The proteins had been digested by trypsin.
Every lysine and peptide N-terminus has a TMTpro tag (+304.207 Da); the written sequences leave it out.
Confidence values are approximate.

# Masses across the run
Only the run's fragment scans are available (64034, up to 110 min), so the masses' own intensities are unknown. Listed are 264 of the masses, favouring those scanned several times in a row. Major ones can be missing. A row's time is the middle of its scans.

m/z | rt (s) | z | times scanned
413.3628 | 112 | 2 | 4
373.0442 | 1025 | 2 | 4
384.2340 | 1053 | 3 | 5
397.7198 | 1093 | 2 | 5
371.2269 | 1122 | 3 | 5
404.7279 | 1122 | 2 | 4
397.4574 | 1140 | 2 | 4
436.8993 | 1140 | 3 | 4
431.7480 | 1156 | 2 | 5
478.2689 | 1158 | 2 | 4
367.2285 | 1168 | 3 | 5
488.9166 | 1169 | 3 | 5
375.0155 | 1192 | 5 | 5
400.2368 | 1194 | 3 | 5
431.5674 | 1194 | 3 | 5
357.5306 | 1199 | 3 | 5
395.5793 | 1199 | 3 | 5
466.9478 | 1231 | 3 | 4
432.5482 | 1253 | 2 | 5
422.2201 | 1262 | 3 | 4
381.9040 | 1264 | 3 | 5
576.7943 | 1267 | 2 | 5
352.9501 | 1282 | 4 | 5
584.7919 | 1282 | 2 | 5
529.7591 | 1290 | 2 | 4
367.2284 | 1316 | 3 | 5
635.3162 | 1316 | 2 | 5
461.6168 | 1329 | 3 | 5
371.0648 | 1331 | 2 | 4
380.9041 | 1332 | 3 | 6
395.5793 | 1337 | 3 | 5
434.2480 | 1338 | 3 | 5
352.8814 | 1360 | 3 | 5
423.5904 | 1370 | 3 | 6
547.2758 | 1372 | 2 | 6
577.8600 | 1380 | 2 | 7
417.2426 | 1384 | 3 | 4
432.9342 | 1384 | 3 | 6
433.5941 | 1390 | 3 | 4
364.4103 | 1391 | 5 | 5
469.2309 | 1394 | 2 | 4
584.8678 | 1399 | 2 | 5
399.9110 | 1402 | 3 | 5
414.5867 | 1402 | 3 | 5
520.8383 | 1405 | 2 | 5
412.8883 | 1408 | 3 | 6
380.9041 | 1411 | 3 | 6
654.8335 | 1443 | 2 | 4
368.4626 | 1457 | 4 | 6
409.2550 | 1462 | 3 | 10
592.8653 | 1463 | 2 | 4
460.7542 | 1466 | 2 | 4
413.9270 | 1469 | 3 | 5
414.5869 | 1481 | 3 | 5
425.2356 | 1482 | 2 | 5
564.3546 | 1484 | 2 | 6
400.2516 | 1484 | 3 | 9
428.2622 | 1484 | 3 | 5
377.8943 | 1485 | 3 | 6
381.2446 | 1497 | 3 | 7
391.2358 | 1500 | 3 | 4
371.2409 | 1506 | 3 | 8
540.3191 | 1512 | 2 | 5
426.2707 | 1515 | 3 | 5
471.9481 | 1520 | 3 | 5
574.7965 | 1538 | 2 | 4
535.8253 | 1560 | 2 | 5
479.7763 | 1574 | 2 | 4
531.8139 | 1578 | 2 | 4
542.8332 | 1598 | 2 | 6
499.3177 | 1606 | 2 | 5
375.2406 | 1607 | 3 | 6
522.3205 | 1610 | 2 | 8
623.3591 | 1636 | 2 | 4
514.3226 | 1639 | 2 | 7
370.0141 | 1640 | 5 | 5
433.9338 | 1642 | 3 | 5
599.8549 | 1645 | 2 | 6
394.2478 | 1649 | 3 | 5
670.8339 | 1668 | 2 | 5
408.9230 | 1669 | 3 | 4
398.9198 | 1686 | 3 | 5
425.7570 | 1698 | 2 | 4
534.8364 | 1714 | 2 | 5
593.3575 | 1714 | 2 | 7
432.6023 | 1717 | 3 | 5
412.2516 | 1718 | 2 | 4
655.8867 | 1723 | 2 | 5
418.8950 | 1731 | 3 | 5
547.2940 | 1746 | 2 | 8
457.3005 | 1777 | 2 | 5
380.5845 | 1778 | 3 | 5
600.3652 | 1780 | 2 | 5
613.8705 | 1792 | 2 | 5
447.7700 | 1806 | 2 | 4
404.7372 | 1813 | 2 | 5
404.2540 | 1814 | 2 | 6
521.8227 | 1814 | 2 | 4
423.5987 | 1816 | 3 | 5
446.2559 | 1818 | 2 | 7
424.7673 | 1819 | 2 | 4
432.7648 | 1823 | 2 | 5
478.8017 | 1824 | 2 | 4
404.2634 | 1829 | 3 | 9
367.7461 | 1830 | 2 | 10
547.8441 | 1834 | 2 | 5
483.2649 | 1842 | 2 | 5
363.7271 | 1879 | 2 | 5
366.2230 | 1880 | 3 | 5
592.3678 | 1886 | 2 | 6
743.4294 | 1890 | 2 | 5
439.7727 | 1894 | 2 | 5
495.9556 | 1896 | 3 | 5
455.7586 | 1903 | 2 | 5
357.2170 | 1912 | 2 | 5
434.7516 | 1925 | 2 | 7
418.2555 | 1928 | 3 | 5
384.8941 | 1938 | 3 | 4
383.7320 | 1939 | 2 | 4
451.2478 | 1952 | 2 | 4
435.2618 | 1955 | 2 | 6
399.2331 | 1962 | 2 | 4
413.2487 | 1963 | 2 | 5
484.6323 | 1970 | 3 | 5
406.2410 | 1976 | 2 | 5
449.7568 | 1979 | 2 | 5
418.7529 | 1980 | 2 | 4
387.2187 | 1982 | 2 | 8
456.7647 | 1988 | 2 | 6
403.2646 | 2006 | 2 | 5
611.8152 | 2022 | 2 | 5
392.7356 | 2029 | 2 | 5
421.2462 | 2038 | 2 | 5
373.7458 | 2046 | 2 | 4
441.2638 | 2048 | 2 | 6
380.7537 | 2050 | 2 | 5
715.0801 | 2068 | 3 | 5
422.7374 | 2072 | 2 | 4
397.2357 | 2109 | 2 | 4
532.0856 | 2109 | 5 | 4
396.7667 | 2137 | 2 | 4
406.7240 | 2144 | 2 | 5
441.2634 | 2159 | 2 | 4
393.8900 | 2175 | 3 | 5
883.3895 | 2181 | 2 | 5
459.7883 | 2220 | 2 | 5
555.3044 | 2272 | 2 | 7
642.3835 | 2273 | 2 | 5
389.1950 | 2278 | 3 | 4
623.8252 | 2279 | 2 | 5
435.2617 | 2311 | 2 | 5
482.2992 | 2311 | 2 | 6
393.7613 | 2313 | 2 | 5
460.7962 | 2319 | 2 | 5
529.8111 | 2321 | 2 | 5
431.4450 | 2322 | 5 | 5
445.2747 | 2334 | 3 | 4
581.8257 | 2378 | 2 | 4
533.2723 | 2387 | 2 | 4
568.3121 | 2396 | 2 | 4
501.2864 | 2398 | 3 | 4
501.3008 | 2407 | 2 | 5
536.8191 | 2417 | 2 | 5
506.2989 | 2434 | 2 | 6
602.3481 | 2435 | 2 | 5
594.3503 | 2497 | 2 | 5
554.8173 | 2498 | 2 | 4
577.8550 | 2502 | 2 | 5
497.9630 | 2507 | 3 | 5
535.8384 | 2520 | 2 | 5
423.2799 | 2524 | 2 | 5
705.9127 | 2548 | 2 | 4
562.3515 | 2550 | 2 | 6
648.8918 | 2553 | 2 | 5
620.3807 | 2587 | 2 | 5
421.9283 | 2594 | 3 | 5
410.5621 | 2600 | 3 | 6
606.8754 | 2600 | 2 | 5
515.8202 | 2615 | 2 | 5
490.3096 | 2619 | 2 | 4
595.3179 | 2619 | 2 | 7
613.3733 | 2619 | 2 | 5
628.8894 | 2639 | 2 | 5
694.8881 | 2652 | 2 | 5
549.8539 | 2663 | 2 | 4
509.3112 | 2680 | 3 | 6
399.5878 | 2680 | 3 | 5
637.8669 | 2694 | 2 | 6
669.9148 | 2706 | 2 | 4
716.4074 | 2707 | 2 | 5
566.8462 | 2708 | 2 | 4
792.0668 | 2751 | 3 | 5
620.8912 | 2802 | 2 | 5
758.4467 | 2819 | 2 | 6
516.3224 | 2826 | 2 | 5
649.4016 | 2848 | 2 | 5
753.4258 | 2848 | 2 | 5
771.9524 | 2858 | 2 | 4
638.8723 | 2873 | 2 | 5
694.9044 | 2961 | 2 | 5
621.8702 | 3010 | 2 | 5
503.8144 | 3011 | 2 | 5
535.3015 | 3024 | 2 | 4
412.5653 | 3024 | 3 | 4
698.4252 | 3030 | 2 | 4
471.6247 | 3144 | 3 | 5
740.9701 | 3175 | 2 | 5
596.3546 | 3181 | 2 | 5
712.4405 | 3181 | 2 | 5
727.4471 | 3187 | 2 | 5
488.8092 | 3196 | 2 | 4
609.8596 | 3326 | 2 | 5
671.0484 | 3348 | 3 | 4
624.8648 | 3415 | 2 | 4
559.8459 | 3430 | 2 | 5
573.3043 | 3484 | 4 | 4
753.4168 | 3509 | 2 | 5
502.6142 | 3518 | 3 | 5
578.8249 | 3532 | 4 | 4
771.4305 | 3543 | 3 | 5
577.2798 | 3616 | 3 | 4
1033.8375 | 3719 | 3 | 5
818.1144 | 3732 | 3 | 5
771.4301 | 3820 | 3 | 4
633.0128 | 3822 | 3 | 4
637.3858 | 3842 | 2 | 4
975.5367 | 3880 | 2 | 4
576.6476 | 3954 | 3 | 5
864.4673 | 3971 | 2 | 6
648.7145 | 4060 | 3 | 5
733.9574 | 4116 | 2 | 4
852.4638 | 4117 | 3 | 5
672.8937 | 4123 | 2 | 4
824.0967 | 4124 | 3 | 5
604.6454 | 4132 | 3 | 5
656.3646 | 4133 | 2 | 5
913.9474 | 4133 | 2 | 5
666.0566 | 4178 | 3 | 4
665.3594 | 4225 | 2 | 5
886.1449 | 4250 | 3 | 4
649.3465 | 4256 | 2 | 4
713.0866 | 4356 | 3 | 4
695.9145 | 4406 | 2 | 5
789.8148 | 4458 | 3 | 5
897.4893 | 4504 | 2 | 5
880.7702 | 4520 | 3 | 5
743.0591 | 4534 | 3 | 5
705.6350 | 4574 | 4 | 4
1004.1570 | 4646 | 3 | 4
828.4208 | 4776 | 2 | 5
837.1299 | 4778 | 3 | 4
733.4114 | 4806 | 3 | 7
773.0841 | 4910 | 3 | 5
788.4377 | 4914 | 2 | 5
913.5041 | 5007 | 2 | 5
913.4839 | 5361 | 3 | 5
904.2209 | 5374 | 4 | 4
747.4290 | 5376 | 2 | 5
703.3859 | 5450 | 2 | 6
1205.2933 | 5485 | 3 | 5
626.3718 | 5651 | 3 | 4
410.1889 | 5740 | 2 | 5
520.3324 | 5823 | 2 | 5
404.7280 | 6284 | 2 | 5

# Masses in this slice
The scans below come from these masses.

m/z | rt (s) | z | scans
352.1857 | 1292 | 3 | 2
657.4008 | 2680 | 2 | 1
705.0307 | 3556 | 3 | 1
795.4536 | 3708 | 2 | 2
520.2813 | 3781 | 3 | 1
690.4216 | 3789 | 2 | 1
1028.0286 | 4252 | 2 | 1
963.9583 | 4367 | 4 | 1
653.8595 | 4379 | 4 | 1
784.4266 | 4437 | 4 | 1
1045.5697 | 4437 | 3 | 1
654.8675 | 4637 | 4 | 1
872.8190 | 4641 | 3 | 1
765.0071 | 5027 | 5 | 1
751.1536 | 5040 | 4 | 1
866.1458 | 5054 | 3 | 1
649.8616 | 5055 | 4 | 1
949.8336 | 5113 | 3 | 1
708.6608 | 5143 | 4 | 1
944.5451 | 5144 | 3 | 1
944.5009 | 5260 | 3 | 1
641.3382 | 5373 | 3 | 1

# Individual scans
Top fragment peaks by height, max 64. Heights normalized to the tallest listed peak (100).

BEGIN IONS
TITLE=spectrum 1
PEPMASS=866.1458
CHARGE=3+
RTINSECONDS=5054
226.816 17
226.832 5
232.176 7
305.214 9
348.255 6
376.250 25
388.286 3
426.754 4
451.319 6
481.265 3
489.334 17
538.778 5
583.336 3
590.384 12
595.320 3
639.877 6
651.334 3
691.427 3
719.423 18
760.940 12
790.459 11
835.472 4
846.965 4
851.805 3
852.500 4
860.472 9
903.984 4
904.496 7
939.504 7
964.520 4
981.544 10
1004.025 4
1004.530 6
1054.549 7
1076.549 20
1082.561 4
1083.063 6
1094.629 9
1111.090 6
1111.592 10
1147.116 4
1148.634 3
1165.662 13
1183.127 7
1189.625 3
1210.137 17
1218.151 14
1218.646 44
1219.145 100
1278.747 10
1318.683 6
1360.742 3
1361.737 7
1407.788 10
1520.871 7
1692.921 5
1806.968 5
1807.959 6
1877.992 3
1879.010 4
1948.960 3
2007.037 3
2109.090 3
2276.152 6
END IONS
Peptide matches:
1. ALTEANGDIELAIENMRK [0.99]
Identified fragments: 305.21 is tag ion, 348.26 is a1, 376.25 is b1, 426.75 is y4^2, 451.32 is y1, 489.33 is b2, 583.34 is y7^2, 590.38 is b3, 639.88 is y8^2, 691.43 is a4, 719.42 is b4, 760.94 is y10^2, 790.46 is b5, 835.47 is y4-NH3, 846.97 is y12^2, 852.50 is y4, 860.47 is parent-NH3^3, 903.98 is y13^2, 904.50 is b6, 939.50 is y14^2, 964.52 is y5-NH3, 981.54 is y5, 1004.03 is y15^2, 1004.53 is y15^2 13C, 1054.55 is y16^2, 1076.55 is b8, 1094.63 is y6, 1111.09 is y17^2, 1111.59 is y17^2 13C, 1148.63 is y7-NH3, 1165.66 is y7, 1189.63 is b9, 1278.75 is y8, 1318.68 is b10, 1407.79 is y9, 1520.87 is y10, 1692.92 is y12, 1806.97 is y13, 1807.96 is y13 13C, 1877.99 is y14, 1879.01 is y14 13C, 2007.04 is y15

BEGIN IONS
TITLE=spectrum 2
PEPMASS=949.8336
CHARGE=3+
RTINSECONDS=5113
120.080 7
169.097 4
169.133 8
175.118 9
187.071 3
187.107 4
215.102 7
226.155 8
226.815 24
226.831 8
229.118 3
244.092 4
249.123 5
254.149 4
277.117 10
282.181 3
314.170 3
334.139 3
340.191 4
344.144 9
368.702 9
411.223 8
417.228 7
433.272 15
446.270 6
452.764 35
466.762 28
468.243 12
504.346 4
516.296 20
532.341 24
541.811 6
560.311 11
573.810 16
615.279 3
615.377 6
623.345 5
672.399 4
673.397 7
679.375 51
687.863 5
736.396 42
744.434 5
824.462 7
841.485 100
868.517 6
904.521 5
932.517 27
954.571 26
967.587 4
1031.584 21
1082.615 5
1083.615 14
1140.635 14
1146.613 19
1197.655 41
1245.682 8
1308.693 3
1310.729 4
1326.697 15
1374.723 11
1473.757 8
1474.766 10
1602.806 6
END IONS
Peptide matches:
1. QVM[+15.9949]GPVVDVEFEGGELPAINSALR [0.99]
Identified fragments: 120.08 is F immonium, 169.10 is int(PA), 175.12 is y1, 187.07 is int(EG), 187.11 is int(VD-CO), 215.10 is int(VD), 229.12 is int(VE), 244.09 is int(EGG), 249.12 is int(EF-CO), 254.15 is int(GPV), 277.12 is int(EF), 282.18 is int(LPA), 314.17 is int(VVD), 334.14 is int(FEG), 344.14 is int(DVE), 411.22 is int(PVVD), 433.27 is b1, 446.27 is y4, 504.35 is a2, 532.34 is b2, 560.31 is y5, 615.38 is b3-CH4SO, 672.40 is b4-CH4SO, 673.40 is y6, 679.38 is b3, 736.40 is b4, 744.43 is y7, 824.46 is y8-NH3, 841.49 is y8, 868.52 is b6-CH4SO, 904.52 is a6, 932.52 is b6, 954.57 is y9, 967.59 is b7-CH4SO, 1031.58 is b7, 1082.62 is b8-CH4SO, 1083.62 is y10, 1140.64 is y11, 1146.61 is b8, 1197.66 is y12, 1245.68 is b9, 1308.69 is y13-H2O, 1310.73 is b10-CH4SO, 1326.70 is y13, 1374.72 is b10, 1473.76 is y14, 1474.77 is y14 13C, 1602.81 is y15

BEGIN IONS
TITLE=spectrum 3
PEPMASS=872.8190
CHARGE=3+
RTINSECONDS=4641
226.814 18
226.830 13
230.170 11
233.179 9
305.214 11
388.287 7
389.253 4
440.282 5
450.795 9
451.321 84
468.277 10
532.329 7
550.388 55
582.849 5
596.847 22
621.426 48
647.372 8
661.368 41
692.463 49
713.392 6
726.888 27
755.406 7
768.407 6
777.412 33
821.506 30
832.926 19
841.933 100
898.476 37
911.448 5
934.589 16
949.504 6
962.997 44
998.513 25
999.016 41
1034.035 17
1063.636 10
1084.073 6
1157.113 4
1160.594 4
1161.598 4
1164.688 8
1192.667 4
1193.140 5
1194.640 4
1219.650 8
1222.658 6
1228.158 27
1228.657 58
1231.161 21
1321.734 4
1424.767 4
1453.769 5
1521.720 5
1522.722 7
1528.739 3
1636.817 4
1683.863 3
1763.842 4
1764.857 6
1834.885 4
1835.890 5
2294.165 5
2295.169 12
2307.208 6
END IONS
Peptide matches:
1. YKYEEMTELEAAVK [0.99]
Identified fragments: 305.21 is tag ion, 440.28 is a1, 450.80 is b2^2, 451.32 is y1, 468.28 is b1, 532.33 is b3^2, 550.39 is y2, 582.85 is y8^2, 596.85 is b4^2, 621.43 is y3, 661.37 is b5^2, 692.46 is y4, 726.89 is b6^2, 768.41 is b7-H2O^2, 777.41 is b7^2, 821.51 is y5, 832.93 is b8-H2O^2, 841.93 is b8^2, 898.48 is b9^2, 934.59 is y6, 963.00 is b10^2, 998.51 is b11^2, 999.02 is b11^2 13C, 1034.04 is b12^2, 1063.64 is b3, 1164.69 is y8, 1321.73 is b5, 1424.77 is y10

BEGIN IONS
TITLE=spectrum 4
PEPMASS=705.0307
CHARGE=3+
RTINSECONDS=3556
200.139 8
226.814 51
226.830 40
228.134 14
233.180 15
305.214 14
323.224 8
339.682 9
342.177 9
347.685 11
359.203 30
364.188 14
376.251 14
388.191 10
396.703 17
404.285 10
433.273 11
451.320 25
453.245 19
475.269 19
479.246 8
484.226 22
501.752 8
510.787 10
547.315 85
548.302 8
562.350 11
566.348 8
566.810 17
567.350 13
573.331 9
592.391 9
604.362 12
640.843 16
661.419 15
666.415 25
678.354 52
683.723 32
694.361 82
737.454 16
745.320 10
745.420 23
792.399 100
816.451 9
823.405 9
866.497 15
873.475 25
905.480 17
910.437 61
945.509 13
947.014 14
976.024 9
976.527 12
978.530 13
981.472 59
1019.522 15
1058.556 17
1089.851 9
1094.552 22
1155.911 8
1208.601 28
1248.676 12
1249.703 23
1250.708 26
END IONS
Peptide matches:
1. AGNMNINLASEPIGHDR [0.99]
Identified fragments: 200.14 is int(NI-CO), 228.13 is int(NI), 305.21 is tag ion, 342.18 is int(NIN), 347.69 is y6^2, 376.25 is b1, 433.27 is b2, 484.23 is y4, 547.32 is b3, 678.35 is b4, 694.36 is y6, 792.40 is b5, 823.41 is y7, 905.48 is b6, 910.44 is y8, 981.47 is y9, 1019.52 is b7, 1094.55 is y10, 1208.60 is y11

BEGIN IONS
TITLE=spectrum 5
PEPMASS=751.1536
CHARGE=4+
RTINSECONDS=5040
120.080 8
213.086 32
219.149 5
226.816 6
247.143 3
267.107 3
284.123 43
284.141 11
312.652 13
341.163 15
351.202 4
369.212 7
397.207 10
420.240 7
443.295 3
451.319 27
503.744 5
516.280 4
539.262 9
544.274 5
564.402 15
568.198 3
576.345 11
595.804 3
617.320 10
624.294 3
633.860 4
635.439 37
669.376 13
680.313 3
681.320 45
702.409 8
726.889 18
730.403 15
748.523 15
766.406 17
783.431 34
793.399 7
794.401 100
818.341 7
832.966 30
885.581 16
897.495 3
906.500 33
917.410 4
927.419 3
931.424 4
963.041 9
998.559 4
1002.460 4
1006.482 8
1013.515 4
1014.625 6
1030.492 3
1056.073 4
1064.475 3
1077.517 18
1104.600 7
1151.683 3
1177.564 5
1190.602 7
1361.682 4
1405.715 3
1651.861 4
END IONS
Peptide matches:
1. DM[+15.9949]GGLPDALFVIDADHEHIAIK [0.99]
Identified fragments: 120.08 is F immonium, 213.09 is int(PD), 219.15 is int(FV-CO), 247.14 is int(FV), 267.11 is int(HE), 284.12 is int(PDA), 397.21 is int(LPDA), 420.24 is b1, 443.30 is y5^2, 451.32 is y1, 544.27 is int(PDALF), 564.40 is y2, 576.35 is y7^2, 617.32 is b4-CH4SO, 624.29 is b3, 633.86 is y8^2, 635.44 is y3, 669.38 is y9^2, 681.32 is b4, 726.89 is y10^2, 730.40 is b5-CH4SO, 748.52 is y4, 766.41 is a5, 783.43 is y11^2, 794.40 is b5, 832.97 is y12^2, 885.58 is y5, 897.50 is y13-H2O^2, 906.50 is y13^2, 963.04 is y14^2, 998.56 is y15^2, 1006.48 is b7, 1013.52 is b8-CH4SO, 1014.63 is y6, 1056.07 is y16^2, 1077.52 is b8, 1104.60 is y17^2, 1151.68 is y7, 1190.60 is b9

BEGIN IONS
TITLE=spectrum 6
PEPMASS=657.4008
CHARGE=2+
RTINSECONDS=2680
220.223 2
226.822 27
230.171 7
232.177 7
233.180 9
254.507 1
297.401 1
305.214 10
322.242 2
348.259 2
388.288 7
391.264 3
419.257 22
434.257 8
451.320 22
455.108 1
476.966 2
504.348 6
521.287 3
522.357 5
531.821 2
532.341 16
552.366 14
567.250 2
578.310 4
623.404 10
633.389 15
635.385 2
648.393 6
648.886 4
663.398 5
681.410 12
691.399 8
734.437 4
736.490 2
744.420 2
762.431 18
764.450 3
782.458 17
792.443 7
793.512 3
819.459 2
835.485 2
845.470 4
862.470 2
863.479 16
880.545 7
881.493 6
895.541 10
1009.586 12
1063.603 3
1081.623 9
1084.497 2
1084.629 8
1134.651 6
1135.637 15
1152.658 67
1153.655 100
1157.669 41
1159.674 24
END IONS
Peptide matches:
1. ESGLTAK [0.99]
Identified fragments: 305.21 is tag ion, 434.26 is b1, 451.32 is y1, 504.35 is y2-H2O, 521.29 is b2, 522.36 is y2, 578.31 is b3, 623.40 is y3, 648.39 is parent-H2O^2, 648.89 is parent-NH3^2, 663.40 is a4, 691.40 is b4, 736.49 is y4, 764.45 is a5, 792.44 is b5, 793.51 is y5, 835.49 is a6, 845.47 is b6-H2O, 863.48 is b6, 880.55 is y6

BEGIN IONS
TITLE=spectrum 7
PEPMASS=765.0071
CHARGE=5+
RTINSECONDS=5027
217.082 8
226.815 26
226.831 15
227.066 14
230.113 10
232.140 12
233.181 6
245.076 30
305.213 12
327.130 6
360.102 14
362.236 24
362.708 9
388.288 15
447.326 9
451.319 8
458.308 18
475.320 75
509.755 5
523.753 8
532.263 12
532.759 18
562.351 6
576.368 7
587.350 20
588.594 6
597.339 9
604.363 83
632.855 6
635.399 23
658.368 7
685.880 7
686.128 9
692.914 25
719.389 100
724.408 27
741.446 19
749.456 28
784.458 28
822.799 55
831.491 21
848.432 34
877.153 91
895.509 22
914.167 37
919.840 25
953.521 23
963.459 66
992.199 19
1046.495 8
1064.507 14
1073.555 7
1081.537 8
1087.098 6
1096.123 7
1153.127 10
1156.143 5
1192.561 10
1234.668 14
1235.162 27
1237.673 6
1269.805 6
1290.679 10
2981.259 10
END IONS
Peptide matches:
1. GLEDEDTQYDEKEYIDKIHELIGR [0.99]
Identified fragments: 217.08 is int(DT), 227.07 is int(ED-H2O), 230.11 is int(TQ), 232.14 is y2, 245.08 is int(ED), 305.21 is tag ion, 360.10 is int(DED), 362.24 is b1, 362.71 is y6^2, 447.33 is a2, 458.31 is y4, 475.32 is b2, 562.35 is int(EK), 576.37 is a3, 587.35 is y5, 597.34 is y12^3, 604.36 is b3, 635.40 is y8^2, 692.91 is y9^2, 719.39 is b4, 724.41 is y6, 741.45 is y13^3, 749.46 is y10^2, 784.46 is y14^3, 822.80 is y15^3, 848.43 is b5, 877.15 is y16^3, 895.51 is y12^2, 919.84 is y17^3, 953.52 is y18^3, 963.46 is b6, 1046.50 is b7-H2O, 1064.51 is b7, 1192.56 is b8, 1269.81 is y8

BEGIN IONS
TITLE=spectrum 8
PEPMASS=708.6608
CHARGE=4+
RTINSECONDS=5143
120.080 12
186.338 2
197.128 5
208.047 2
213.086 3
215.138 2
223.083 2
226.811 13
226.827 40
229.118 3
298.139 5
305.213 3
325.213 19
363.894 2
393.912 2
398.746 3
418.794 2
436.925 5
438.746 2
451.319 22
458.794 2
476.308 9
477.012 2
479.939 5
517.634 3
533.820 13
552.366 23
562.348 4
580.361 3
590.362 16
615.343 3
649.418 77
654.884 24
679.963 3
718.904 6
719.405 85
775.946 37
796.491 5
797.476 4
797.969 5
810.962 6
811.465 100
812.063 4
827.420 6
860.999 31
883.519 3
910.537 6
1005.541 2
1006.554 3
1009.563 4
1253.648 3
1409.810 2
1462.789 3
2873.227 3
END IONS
Peptide matches:
1. VKDDLQ[+0.9840]ELAVVESFPTK [0.99]
Identified fragments: 120.08 is F immonium, 229.12 is int(DL), 305.21 is tag ion, 325.21 is y3^2, 398.75 is y4^2, 418.79 is b2^2, 451.32 is y1, 476.31 is b3^2, 533.82 is b4^2, 552.37 is y2, 590.36 is b5^2, 649.42 is y3, 654.88 is b6^2, 719.41 is b7^2, 775.95 is b8^2, 796.49 is y4, 811.47 is b9^2, 861.00 is b10^2, 883.52 is y5, 910.54 is b11^2, 1009.56 is b13-H2O^2

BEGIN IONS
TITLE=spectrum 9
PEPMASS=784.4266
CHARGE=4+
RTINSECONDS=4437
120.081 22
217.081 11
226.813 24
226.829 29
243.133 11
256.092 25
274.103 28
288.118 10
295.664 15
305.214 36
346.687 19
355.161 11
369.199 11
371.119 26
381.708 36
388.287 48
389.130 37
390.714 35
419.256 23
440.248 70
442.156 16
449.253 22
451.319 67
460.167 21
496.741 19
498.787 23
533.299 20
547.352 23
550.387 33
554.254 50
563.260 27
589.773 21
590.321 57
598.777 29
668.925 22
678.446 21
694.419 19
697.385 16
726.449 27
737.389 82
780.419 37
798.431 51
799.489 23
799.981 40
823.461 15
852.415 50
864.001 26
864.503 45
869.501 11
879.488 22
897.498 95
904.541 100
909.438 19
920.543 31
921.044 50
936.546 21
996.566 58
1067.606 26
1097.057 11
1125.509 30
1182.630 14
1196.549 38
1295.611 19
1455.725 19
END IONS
Peptide matches:
1. NNGFDGTDAVLEFNKPEQVK [0.99]
Identified fragments: 120.08 is F immonium, 256.09 is int(DGT-H2O), 274.10 is int(DGT), 288.12 is int(TDA), 305.21 is tag ion, 355.16 is int(PEQ), 389.13 is int(DGTD), 419.26 is b1, 451.32 is y1, 533.30 is b2, 550.39 is y2, 590.32 is b3, 668.93 is y6^2, 678.45 is y3, 694.42 is int(FNK), 737.39 is b4, 823.46 is int(EFNK), 852.42 is b5, 864.00 is y9^2, 864.50 is y9^2 13C, 904.54 is y5, 909.44 is b6, 920.54 is y10^2, 921.04 is y10^2 13C, 1125.51 is b8, 1196.55 is b9, 1295.61 is b10

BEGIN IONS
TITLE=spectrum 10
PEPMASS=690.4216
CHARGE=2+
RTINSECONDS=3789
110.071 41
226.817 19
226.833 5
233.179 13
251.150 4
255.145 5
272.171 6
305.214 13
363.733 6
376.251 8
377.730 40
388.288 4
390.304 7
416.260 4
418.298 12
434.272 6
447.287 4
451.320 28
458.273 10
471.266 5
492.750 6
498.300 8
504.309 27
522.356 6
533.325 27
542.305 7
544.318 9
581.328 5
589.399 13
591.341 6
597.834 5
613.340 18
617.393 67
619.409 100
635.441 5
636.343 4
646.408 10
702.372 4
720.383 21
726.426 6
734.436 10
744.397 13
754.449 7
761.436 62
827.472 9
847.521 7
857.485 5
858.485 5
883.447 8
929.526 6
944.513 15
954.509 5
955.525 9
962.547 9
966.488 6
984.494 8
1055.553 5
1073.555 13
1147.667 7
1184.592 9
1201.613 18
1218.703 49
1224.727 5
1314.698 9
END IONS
Peptide matches:
1. IDIDPAK [0.99]
Identified fragments: 305.21 is tag ion, 390.30 is a1, 418.30 is b1, 451.32 is y1, 522.36 is y2, 533.33 is b2, 619.41 is y3, 646.41 is b3, 734.44 is y4, 761.44 is b4, 847.52 is y5, 858.49 is b5, 929.53 is b6, 962.55 is y6
Another precursor seems to contribute: AAGLHLQESIAEQGALR (3+, m/z 690.05): 416.26 is y4, 447.29 is b2, 504.31 is b3, 544.32 is y5, 617.39 is b4, 744.40 is y7, 754.45 is b5, 857.49 is y8, 944.51 is y9, 1073.56 is y10, 1201.61 is y11, 1314.70 is y12

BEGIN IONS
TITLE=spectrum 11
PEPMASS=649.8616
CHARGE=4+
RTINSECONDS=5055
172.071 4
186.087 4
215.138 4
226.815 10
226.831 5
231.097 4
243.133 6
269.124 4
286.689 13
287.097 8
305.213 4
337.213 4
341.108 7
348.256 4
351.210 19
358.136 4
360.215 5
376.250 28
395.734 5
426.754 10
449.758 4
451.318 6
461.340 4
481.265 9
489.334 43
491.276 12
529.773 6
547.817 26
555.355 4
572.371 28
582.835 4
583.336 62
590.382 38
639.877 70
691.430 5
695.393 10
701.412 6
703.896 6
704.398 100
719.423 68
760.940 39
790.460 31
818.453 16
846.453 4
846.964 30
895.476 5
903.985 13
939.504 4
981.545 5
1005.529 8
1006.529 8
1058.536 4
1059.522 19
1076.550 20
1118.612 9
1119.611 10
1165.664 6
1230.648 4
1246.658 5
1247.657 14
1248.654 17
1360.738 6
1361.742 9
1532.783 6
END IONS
The same neutral mass as scan 1, at another charge and at about the same time. Shared peaks include scan 1's y5, y7, y7^2, y8^2, y10^2, y12^2, y13^2 and y14^2.
Peptide matches:
1. ALTEANGDIELAIENMRK [0.99]
Identified fragments: 172.07 is int(NG), 186.09 is int(AN), 215.14 is int(LT), 231.10 is int(TE), 243.13 is int(IE), 287.10 is int(NGD), 305.21 is tag ion, 348.26 is a1, 358.14 is int(ANGD), 376.25 is b1, 426.75 is y4^2, 451.32 is y1, 461.34 is a2, 489.33 is b2, 491.28 is y5^2, 547.82 is y6^2, 572.37 is b3-H2O, 583.34 is y7^2, 590.38 is b3, 639.88 is y8^2, 691.43 is a4, 695.39 is y9-H2O^2, 701.41 is b4-H2O, 704.40 is y9^2, 719.42 is b4, 760.94 is y10^2, 790.46 is b5, 818.45 is y11^2, 846.96 is y12^2, 895.48 is y13-NH3^2, 903.99 is y13^2, 939.50 is y14^2, 981.55 is y5, 1058.54 is b8-H2O, 1059.52 is b8-NH3, 1076.55 is b8, 1165.66 is y7

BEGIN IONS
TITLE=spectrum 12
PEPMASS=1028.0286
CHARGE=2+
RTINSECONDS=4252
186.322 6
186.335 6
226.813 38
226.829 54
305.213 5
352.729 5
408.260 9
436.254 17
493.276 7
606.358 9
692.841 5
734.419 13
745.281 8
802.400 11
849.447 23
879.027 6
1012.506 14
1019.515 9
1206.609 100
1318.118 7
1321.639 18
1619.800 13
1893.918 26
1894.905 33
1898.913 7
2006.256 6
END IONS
Peptide matches:
1. MGLQN[+0.9840]YLQAQIREEG [0.99]
Identified fragments: 305.21 is tag ion, 408.26 is a1, 436.25 is b1, 493.28 is b2, 606.36 is b3, 734.42 is b4, 802.40 is y7, 849.45 is b5, 1012.51 is b6, 1019.52 is parent-NH3^2, 1206.61 is y10, 1321.64 is y11, 1619.80 is y14

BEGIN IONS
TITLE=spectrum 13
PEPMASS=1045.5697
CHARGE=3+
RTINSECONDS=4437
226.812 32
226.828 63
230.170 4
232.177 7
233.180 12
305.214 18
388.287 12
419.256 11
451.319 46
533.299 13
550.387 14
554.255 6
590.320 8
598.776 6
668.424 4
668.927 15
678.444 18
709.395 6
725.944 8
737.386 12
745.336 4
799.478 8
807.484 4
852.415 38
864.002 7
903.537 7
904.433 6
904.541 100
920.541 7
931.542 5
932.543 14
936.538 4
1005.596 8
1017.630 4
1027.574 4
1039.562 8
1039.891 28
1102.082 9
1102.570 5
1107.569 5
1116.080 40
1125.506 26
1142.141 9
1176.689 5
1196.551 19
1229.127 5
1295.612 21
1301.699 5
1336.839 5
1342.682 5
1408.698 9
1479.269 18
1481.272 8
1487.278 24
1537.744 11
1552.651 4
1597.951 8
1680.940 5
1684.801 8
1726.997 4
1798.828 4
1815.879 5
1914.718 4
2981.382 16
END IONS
Same neutral mass as scan 9, in a different charge state and at about the same time. The peaks in common include that scan's b10, y1, y2, y3, y5, y6^2, y9^2 and y10^2.
Peptide matches:
1. NNGFDGTDAVLEFNKPEQVK [0.99]
Identified fragments: 305.21 is tag ion, 419.26 is b1, 451.32 is y1, 533.30 is b2, 550.39 is y2, 590.32 is b3, 668.93 is y6^2, 678.44 is y3, 709.40 is a4, 725.94 is y7^2, 737.39 is b4, 799.48 is y8^2, 807.48 is y4, 852.42 is b5, 864.00 is y9^2, 904.54 is y5, 920.54 is y10^2, 1005.60 is y12^2, 1039.56 is parent-H2O^3, 1039.89 is parent-NH3^3, 1107.57 is b15-NH3^2, 1116.08 is b15^2, 1125.51 is b8, 1142.14 is y15^2, 1196.55 is b9, 1229.13 is b17^2, 1295.61 is b10, 1301.70 is y18^2, 1336.84 is y6, 1342.68 is b19^2, 1408.70 is b11, 1537.74 is b12, 1597.95 is y8, 1684.80 is b13, 1727.00 is y9

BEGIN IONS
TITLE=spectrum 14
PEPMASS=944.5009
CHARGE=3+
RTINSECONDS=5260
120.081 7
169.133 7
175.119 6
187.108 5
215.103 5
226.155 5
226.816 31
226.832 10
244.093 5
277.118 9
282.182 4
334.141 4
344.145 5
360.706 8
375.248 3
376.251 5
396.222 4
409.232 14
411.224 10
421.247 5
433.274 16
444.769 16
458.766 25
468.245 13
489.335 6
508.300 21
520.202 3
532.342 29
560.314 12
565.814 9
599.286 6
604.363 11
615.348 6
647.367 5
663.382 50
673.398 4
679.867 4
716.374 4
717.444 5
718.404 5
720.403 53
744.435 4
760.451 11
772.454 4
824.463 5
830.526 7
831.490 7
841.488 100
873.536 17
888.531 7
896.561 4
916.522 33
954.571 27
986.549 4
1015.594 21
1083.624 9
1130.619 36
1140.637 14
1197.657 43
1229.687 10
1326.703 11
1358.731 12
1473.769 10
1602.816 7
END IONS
Relative to scan 2, the neutral mass is about 16.00 Da lighter. Recurring here: that scan's y8, y9, y10, y11, y12, y13, y14 and y15. Moved by the same mass: that scan's b3 to 663.38, b4 to 720.40, b6 to 916.52, b7 to 1015.59, b8 to 1130.62.
Peptide matches:
1. QVMGPVVDVEFEGGELPAINSALR [0.99]
Identified fragments: 120.08 is F immonium, 175.12 is y1, 187.11 is int(VD-CO), 215.10 is int(VD), 244.09 is int(EGG), 277.12 is int(EF), 282.18 is int(LPA), 334.14 is int(FEG), 344.15 is int(DVE), 396.22 is int(PAIN), 411.22 is int(PVVD), 421.25 is y8^2, 433.27 is b1, 532.34 is b2, 560.31 is y5, 663.38 is b3, 673.40 is y6, 720.40 is b4, 744.44 is y7, 824.46 is y8-NH3, 841.49 is y8, 888.53 is a6, 916.52 is b6, 954.57 is y9, 1015.59 is b7, 1083.62 is y10, 1130.62 is b8, 1140.64 is y11, 1197.66 is y12, 1229.69 is b9, 1326.70 is y13, 1358.73 is b10, 1473.77 is y14, 1602.82 is y15

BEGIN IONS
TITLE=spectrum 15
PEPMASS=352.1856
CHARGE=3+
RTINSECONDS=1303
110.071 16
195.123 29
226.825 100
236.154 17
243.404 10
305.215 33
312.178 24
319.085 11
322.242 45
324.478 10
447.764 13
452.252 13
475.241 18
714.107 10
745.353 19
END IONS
Peptide matches: unknown

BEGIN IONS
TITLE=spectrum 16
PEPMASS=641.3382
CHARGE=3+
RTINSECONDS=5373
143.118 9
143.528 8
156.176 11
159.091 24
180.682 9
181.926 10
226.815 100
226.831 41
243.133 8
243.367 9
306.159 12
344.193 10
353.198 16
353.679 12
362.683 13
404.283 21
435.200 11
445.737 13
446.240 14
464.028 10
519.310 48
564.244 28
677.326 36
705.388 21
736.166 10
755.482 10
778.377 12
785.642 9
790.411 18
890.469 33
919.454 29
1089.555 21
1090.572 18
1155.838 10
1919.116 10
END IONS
Peptide matches:
1. VDWQGLEIIEEMR [0.99]
Identified fragments: 159.09 is W immonium, 243.13 is int(LE), 306.16 is y2, 404.28 is b1, 435.20 is y3, 519.31 is b2, 564.24 is y4, 677.33 is y5, 705.39 is b3, 790.41 is y6, 890.47 is b5, 919.45 is y7, 1089.56 is y9

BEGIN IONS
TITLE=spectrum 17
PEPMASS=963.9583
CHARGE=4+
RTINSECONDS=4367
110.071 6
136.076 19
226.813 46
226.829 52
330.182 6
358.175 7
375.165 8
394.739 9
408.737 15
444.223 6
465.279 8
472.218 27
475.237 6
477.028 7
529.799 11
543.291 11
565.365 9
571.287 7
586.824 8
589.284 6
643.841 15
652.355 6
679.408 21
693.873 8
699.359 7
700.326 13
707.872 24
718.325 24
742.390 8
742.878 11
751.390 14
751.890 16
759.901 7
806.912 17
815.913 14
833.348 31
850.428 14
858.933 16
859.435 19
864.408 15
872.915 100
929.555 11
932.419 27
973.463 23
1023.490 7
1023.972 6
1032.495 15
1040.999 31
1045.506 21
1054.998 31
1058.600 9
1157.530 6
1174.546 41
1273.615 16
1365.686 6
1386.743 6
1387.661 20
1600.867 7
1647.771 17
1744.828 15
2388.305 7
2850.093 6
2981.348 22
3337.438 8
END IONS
Peptide matches:
1. LFNHLENNQSQSN[+0.9840]GGYPPYNVELVDENHYR [0.75]
2. LFNHLENNQSQ[+0.9840]SNGGYPPYNVELVDENHYR [0.20]
The site of the modification is ambiguous.
Identified fragments for the leading candidate: 110.07 is H immonium, 136.08 is Y immonium, 358.18 is int(YPP), 375.17 is int(PYN), 408.74 is b4^2, 465.28 is b5^2, 472.22 is int(PPYN), 475.24 is y3, 529.80 is b6^2, 565.37 is b2, 571.29 is int(PPYNV), 586.82 is b7^2, 589.28 is y4, 643.84 is b8^2, 679.41 is b3, 699.36 is b9-NH3^2, 700.33 is int(PPYNVE), 707.87 is b9^2, 718.33 is y5, 742.39 is b10-H2O^2, 742.88 is b10-NH3^2, 751.39 is b10^2, 751.89 is b10^2 13C, 806.91 is b11-NH3^2, 833.35 is y6, 850.43 is b12-NH3^2, 858.93 is b12^2, 859.44 is b12^2 13C, 864.41 is y14-NH3^2, 872.92 is y14^2, 929.56 is b5, 932.42 is y7, 973.46 is b15^2, 1045.51 is y8, 1055.00 is b16^2, 1058.60 is b6, 1157.53 is y9-NH3, 1174.55 is y9, 1273.62 is y10, 1387.66 is y11, 1647.77 is y13, 1744.83 is y14

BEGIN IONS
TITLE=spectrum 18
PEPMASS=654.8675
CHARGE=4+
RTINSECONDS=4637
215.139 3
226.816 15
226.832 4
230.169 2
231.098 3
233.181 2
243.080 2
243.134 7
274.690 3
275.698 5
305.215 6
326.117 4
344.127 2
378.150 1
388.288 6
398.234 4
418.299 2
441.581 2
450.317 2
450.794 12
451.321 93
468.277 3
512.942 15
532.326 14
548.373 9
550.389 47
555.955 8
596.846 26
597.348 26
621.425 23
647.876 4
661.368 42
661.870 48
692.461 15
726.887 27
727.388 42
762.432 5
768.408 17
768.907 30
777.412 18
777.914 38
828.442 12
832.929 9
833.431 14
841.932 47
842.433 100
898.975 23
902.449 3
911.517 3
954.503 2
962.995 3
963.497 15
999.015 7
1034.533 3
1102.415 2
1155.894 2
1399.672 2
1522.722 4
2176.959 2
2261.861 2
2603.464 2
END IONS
Same neutral mass as scan 3, in a different charge state and at about the same time. The peaks in common include that scan's b6^2, b7^2, b8^2, b10^2, y1, y2, y3 and y4.
Peptide matches:
1. YKYEEMTELEAAVK [0.99]
Identified fragments: 215.14 is int(EL-CO), 231.10 is int(TE), 243.13 is int(EL), 275.70 is y2^2, 305.22 is tag ion, 450.79 is b2^2, 451.32 is y1, 468.28 is b1, 532.33 is b3^2, 550.39 is y2, 596.85 is b4^2, 597.35 is b4^2 13C, 621.43 is y3, 661.37 is b5^2, 661.87 is b5^2 13C, 692.46 is y4, 726.89 is b6^2, 727.39 is b6^2 13C, 768.41 is b7-H2O^2, 768.91 is b7-H2O^2 13C, 777.41 is b7^2, 832.93 is b8-H2O^2, 833.43 is b8-H2O^2 13C, 841.93 is b8^2, 963.00 is b10^2

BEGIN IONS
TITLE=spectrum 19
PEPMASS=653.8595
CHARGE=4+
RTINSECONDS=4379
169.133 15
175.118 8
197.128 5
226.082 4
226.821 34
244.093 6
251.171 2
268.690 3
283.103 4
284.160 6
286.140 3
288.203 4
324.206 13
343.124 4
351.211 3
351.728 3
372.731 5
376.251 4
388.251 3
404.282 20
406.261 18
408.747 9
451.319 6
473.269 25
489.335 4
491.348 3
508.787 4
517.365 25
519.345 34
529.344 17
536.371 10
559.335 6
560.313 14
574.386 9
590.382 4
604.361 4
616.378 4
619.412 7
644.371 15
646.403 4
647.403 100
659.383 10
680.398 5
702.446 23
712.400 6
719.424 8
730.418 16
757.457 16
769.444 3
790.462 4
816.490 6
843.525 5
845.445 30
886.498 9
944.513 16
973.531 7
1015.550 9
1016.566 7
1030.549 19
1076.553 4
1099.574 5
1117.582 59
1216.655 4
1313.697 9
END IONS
Relative to scan 11, this peptide measures about 15.99 Da heavier. Shared peaks include that scan's b1, b2, b3, b4, b5, b8 and y1. Moved by the same mass, divided by the ion's charge: scan 11's y9^2 to 712.40.
Peptide matches:
1. ALTEANGDIELAIENM[+15.9949]RK [0.90]
Identified fragments: 376.25 is b1, 451.32 is y1, 489.34 is b2, 590.38 is b3, 680.40 is y9-CH4SO^2, 712.40 is y9^2, 719.42 is b4, 790.46 is b5, 886.50 is b6-H2O, 1076.55 is b8
Another precursor seems to contribute: VIGQNEAVDAVSNAIR (3+, m/z 654.03): 175.12 is y1, 288.20 is y2, 517.37 is b2, 560.31 is y5, 574.39 is b3, 659.38 is y6, 702.45 is b4, 730.42 is y7, 816.49 is b5, 845.45 is y8, 944.51 is y9, 1015.55 is y10, 1016.57 is b7

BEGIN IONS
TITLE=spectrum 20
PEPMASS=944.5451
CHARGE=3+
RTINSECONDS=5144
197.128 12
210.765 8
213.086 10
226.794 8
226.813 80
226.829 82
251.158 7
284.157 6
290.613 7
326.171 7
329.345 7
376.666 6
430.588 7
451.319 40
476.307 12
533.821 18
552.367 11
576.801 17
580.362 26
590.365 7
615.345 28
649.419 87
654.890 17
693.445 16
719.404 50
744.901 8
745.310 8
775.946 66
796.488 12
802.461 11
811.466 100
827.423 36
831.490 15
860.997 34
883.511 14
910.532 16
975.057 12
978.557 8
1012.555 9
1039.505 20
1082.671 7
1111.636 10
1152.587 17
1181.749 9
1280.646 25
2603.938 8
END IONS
The same neutral mass as scan 8, in a different charge state and at about the same time. The peaks in common include that scan's b9^2, b10^2, b11^2, y1, y2, y3, y4 and y5.
Peptide matches:
1. VKDDLQ[+0.9840]ELAVVESFPTK [0.99]
Identified fragments: 451.32 is y1, 476.31 is b3^2, 533.82 is b4^2, 552.37 is y2, 590.37 is b5^2, 649.42 is y3, 654.89 is b6^2, 719.40 is b7^2, 775.95 is b8^2, 796.49 is y4, 802.46 is b9-H2O^2, 811.47 is b9^2, 861.00 is b10^2, 883.51 is y5, 910.53 is b11^2, 975.06 is b12^2, 1012.56 is y6, 1111.64 is y7

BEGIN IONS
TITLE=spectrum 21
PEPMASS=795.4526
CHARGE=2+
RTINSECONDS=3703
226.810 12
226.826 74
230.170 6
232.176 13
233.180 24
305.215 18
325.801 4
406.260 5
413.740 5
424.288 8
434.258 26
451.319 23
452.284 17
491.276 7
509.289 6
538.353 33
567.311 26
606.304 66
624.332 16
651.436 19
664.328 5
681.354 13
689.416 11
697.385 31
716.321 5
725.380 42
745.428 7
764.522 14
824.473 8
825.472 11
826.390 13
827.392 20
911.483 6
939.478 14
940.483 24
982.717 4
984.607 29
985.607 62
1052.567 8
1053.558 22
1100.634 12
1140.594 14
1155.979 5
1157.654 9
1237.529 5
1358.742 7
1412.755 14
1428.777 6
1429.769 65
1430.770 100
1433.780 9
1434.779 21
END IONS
Peptide matches:
1. EGN[+0.9840]GYLLSK [0.99]
Identified fragments: 305.22 is tag ion, 406.26 is a1, 434.26 is b1, 451.32 is y1, 491.28 is b2, 538.35 is y2, 606.30 is b3, 651.44 is y3, 764.52 is y4, 826.39 is b5, 911.48 is a6, 939.48 is b6, 984.61 is y6, 1052.57 is b7

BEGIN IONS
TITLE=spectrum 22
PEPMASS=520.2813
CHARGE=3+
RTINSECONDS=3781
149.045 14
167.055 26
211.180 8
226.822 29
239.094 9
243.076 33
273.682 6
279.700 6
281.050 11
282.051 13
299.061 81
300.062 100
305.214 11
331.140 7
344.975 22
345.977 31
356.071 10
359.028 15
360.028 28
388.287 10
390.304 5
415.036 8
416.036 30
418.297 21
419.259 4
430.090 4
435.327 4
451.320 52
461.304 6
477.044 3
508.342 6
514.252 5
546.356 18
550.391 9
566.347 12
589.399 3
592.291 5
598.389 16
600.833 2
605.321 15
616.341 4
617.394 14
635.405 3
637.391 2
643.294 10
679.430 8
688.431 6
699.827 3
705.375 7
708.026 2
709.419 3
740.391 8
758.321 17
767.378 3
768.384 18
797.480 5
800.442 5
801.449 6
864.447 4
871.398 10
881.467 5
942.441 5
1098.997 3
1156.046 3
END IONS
Peptide matches:
1. IQAALDEW[+15.9949]HR [0.35]
Identified fragments: 305.21 is tag ion, 390.30 is a1, 418.30 is b1, 514.25 is y3, 546.36 is b2, 589.40 is a3, 617.39 is b3, 643.29 is y4, 688.43 is b4, 758.32 is y5, 871.40 is y6, 942.44 is y7

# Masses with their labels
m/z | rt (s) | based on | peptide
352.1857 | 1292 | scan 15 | unknown
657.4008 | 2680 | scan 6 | ESGLTAK
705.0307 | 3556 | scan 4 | AGNMNINLASEPIGHDR
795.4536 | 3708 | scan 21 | EGN[+0.9840]GYLLSK
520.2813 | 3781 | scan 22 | IQAALDEW[+15.9949]HR (only a guess)
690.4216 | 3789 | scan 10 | IDIDPAK
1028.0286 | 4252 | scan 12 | MGLQN[+0.9840]YLQAQIREEG
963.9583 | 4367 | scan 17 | LFNHLENNQSQSN[+0.9840]GGYPPYNVELVDENHYR (site uncertain)
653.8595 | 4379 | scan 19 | ALTEANGDIELAIENM[+15.9949]RK
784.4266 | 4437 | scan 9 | NNGFDGTDAVLEFNKPEQVK
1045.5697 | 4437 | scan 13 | NNGFDGTDAVLEFNKPEQVK
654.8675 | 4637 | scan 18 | YKYEEMTELEAAVK
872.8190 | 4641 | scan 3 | YKYEEMTELEAAVK
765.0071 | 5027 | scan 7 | GLEDEDTQYDEKEYIDKIHELIGR
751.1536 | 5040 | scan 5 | DM[+15.9949]GGLPDALFVIDADHEHIAIK
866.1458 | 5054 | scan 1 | ALTEANGDIELAIENMRK
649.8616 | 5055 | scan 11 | ALTEANGDIELAIENMRK
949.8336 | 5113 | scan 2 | QVM[+15.9949]GPVVDVEFEGGELPAINSALR
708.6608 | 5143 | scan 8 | VKDDLQ[+0.9840]ELAVVESFPTK
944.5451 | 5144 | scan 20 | VKDDLQ[+0.9840]ELAVVESFPTK
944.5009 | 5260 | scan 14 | QVMGPVVDVEFEGGELPAINSALR
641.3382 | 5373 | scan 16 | VDWQGLEIIEEMR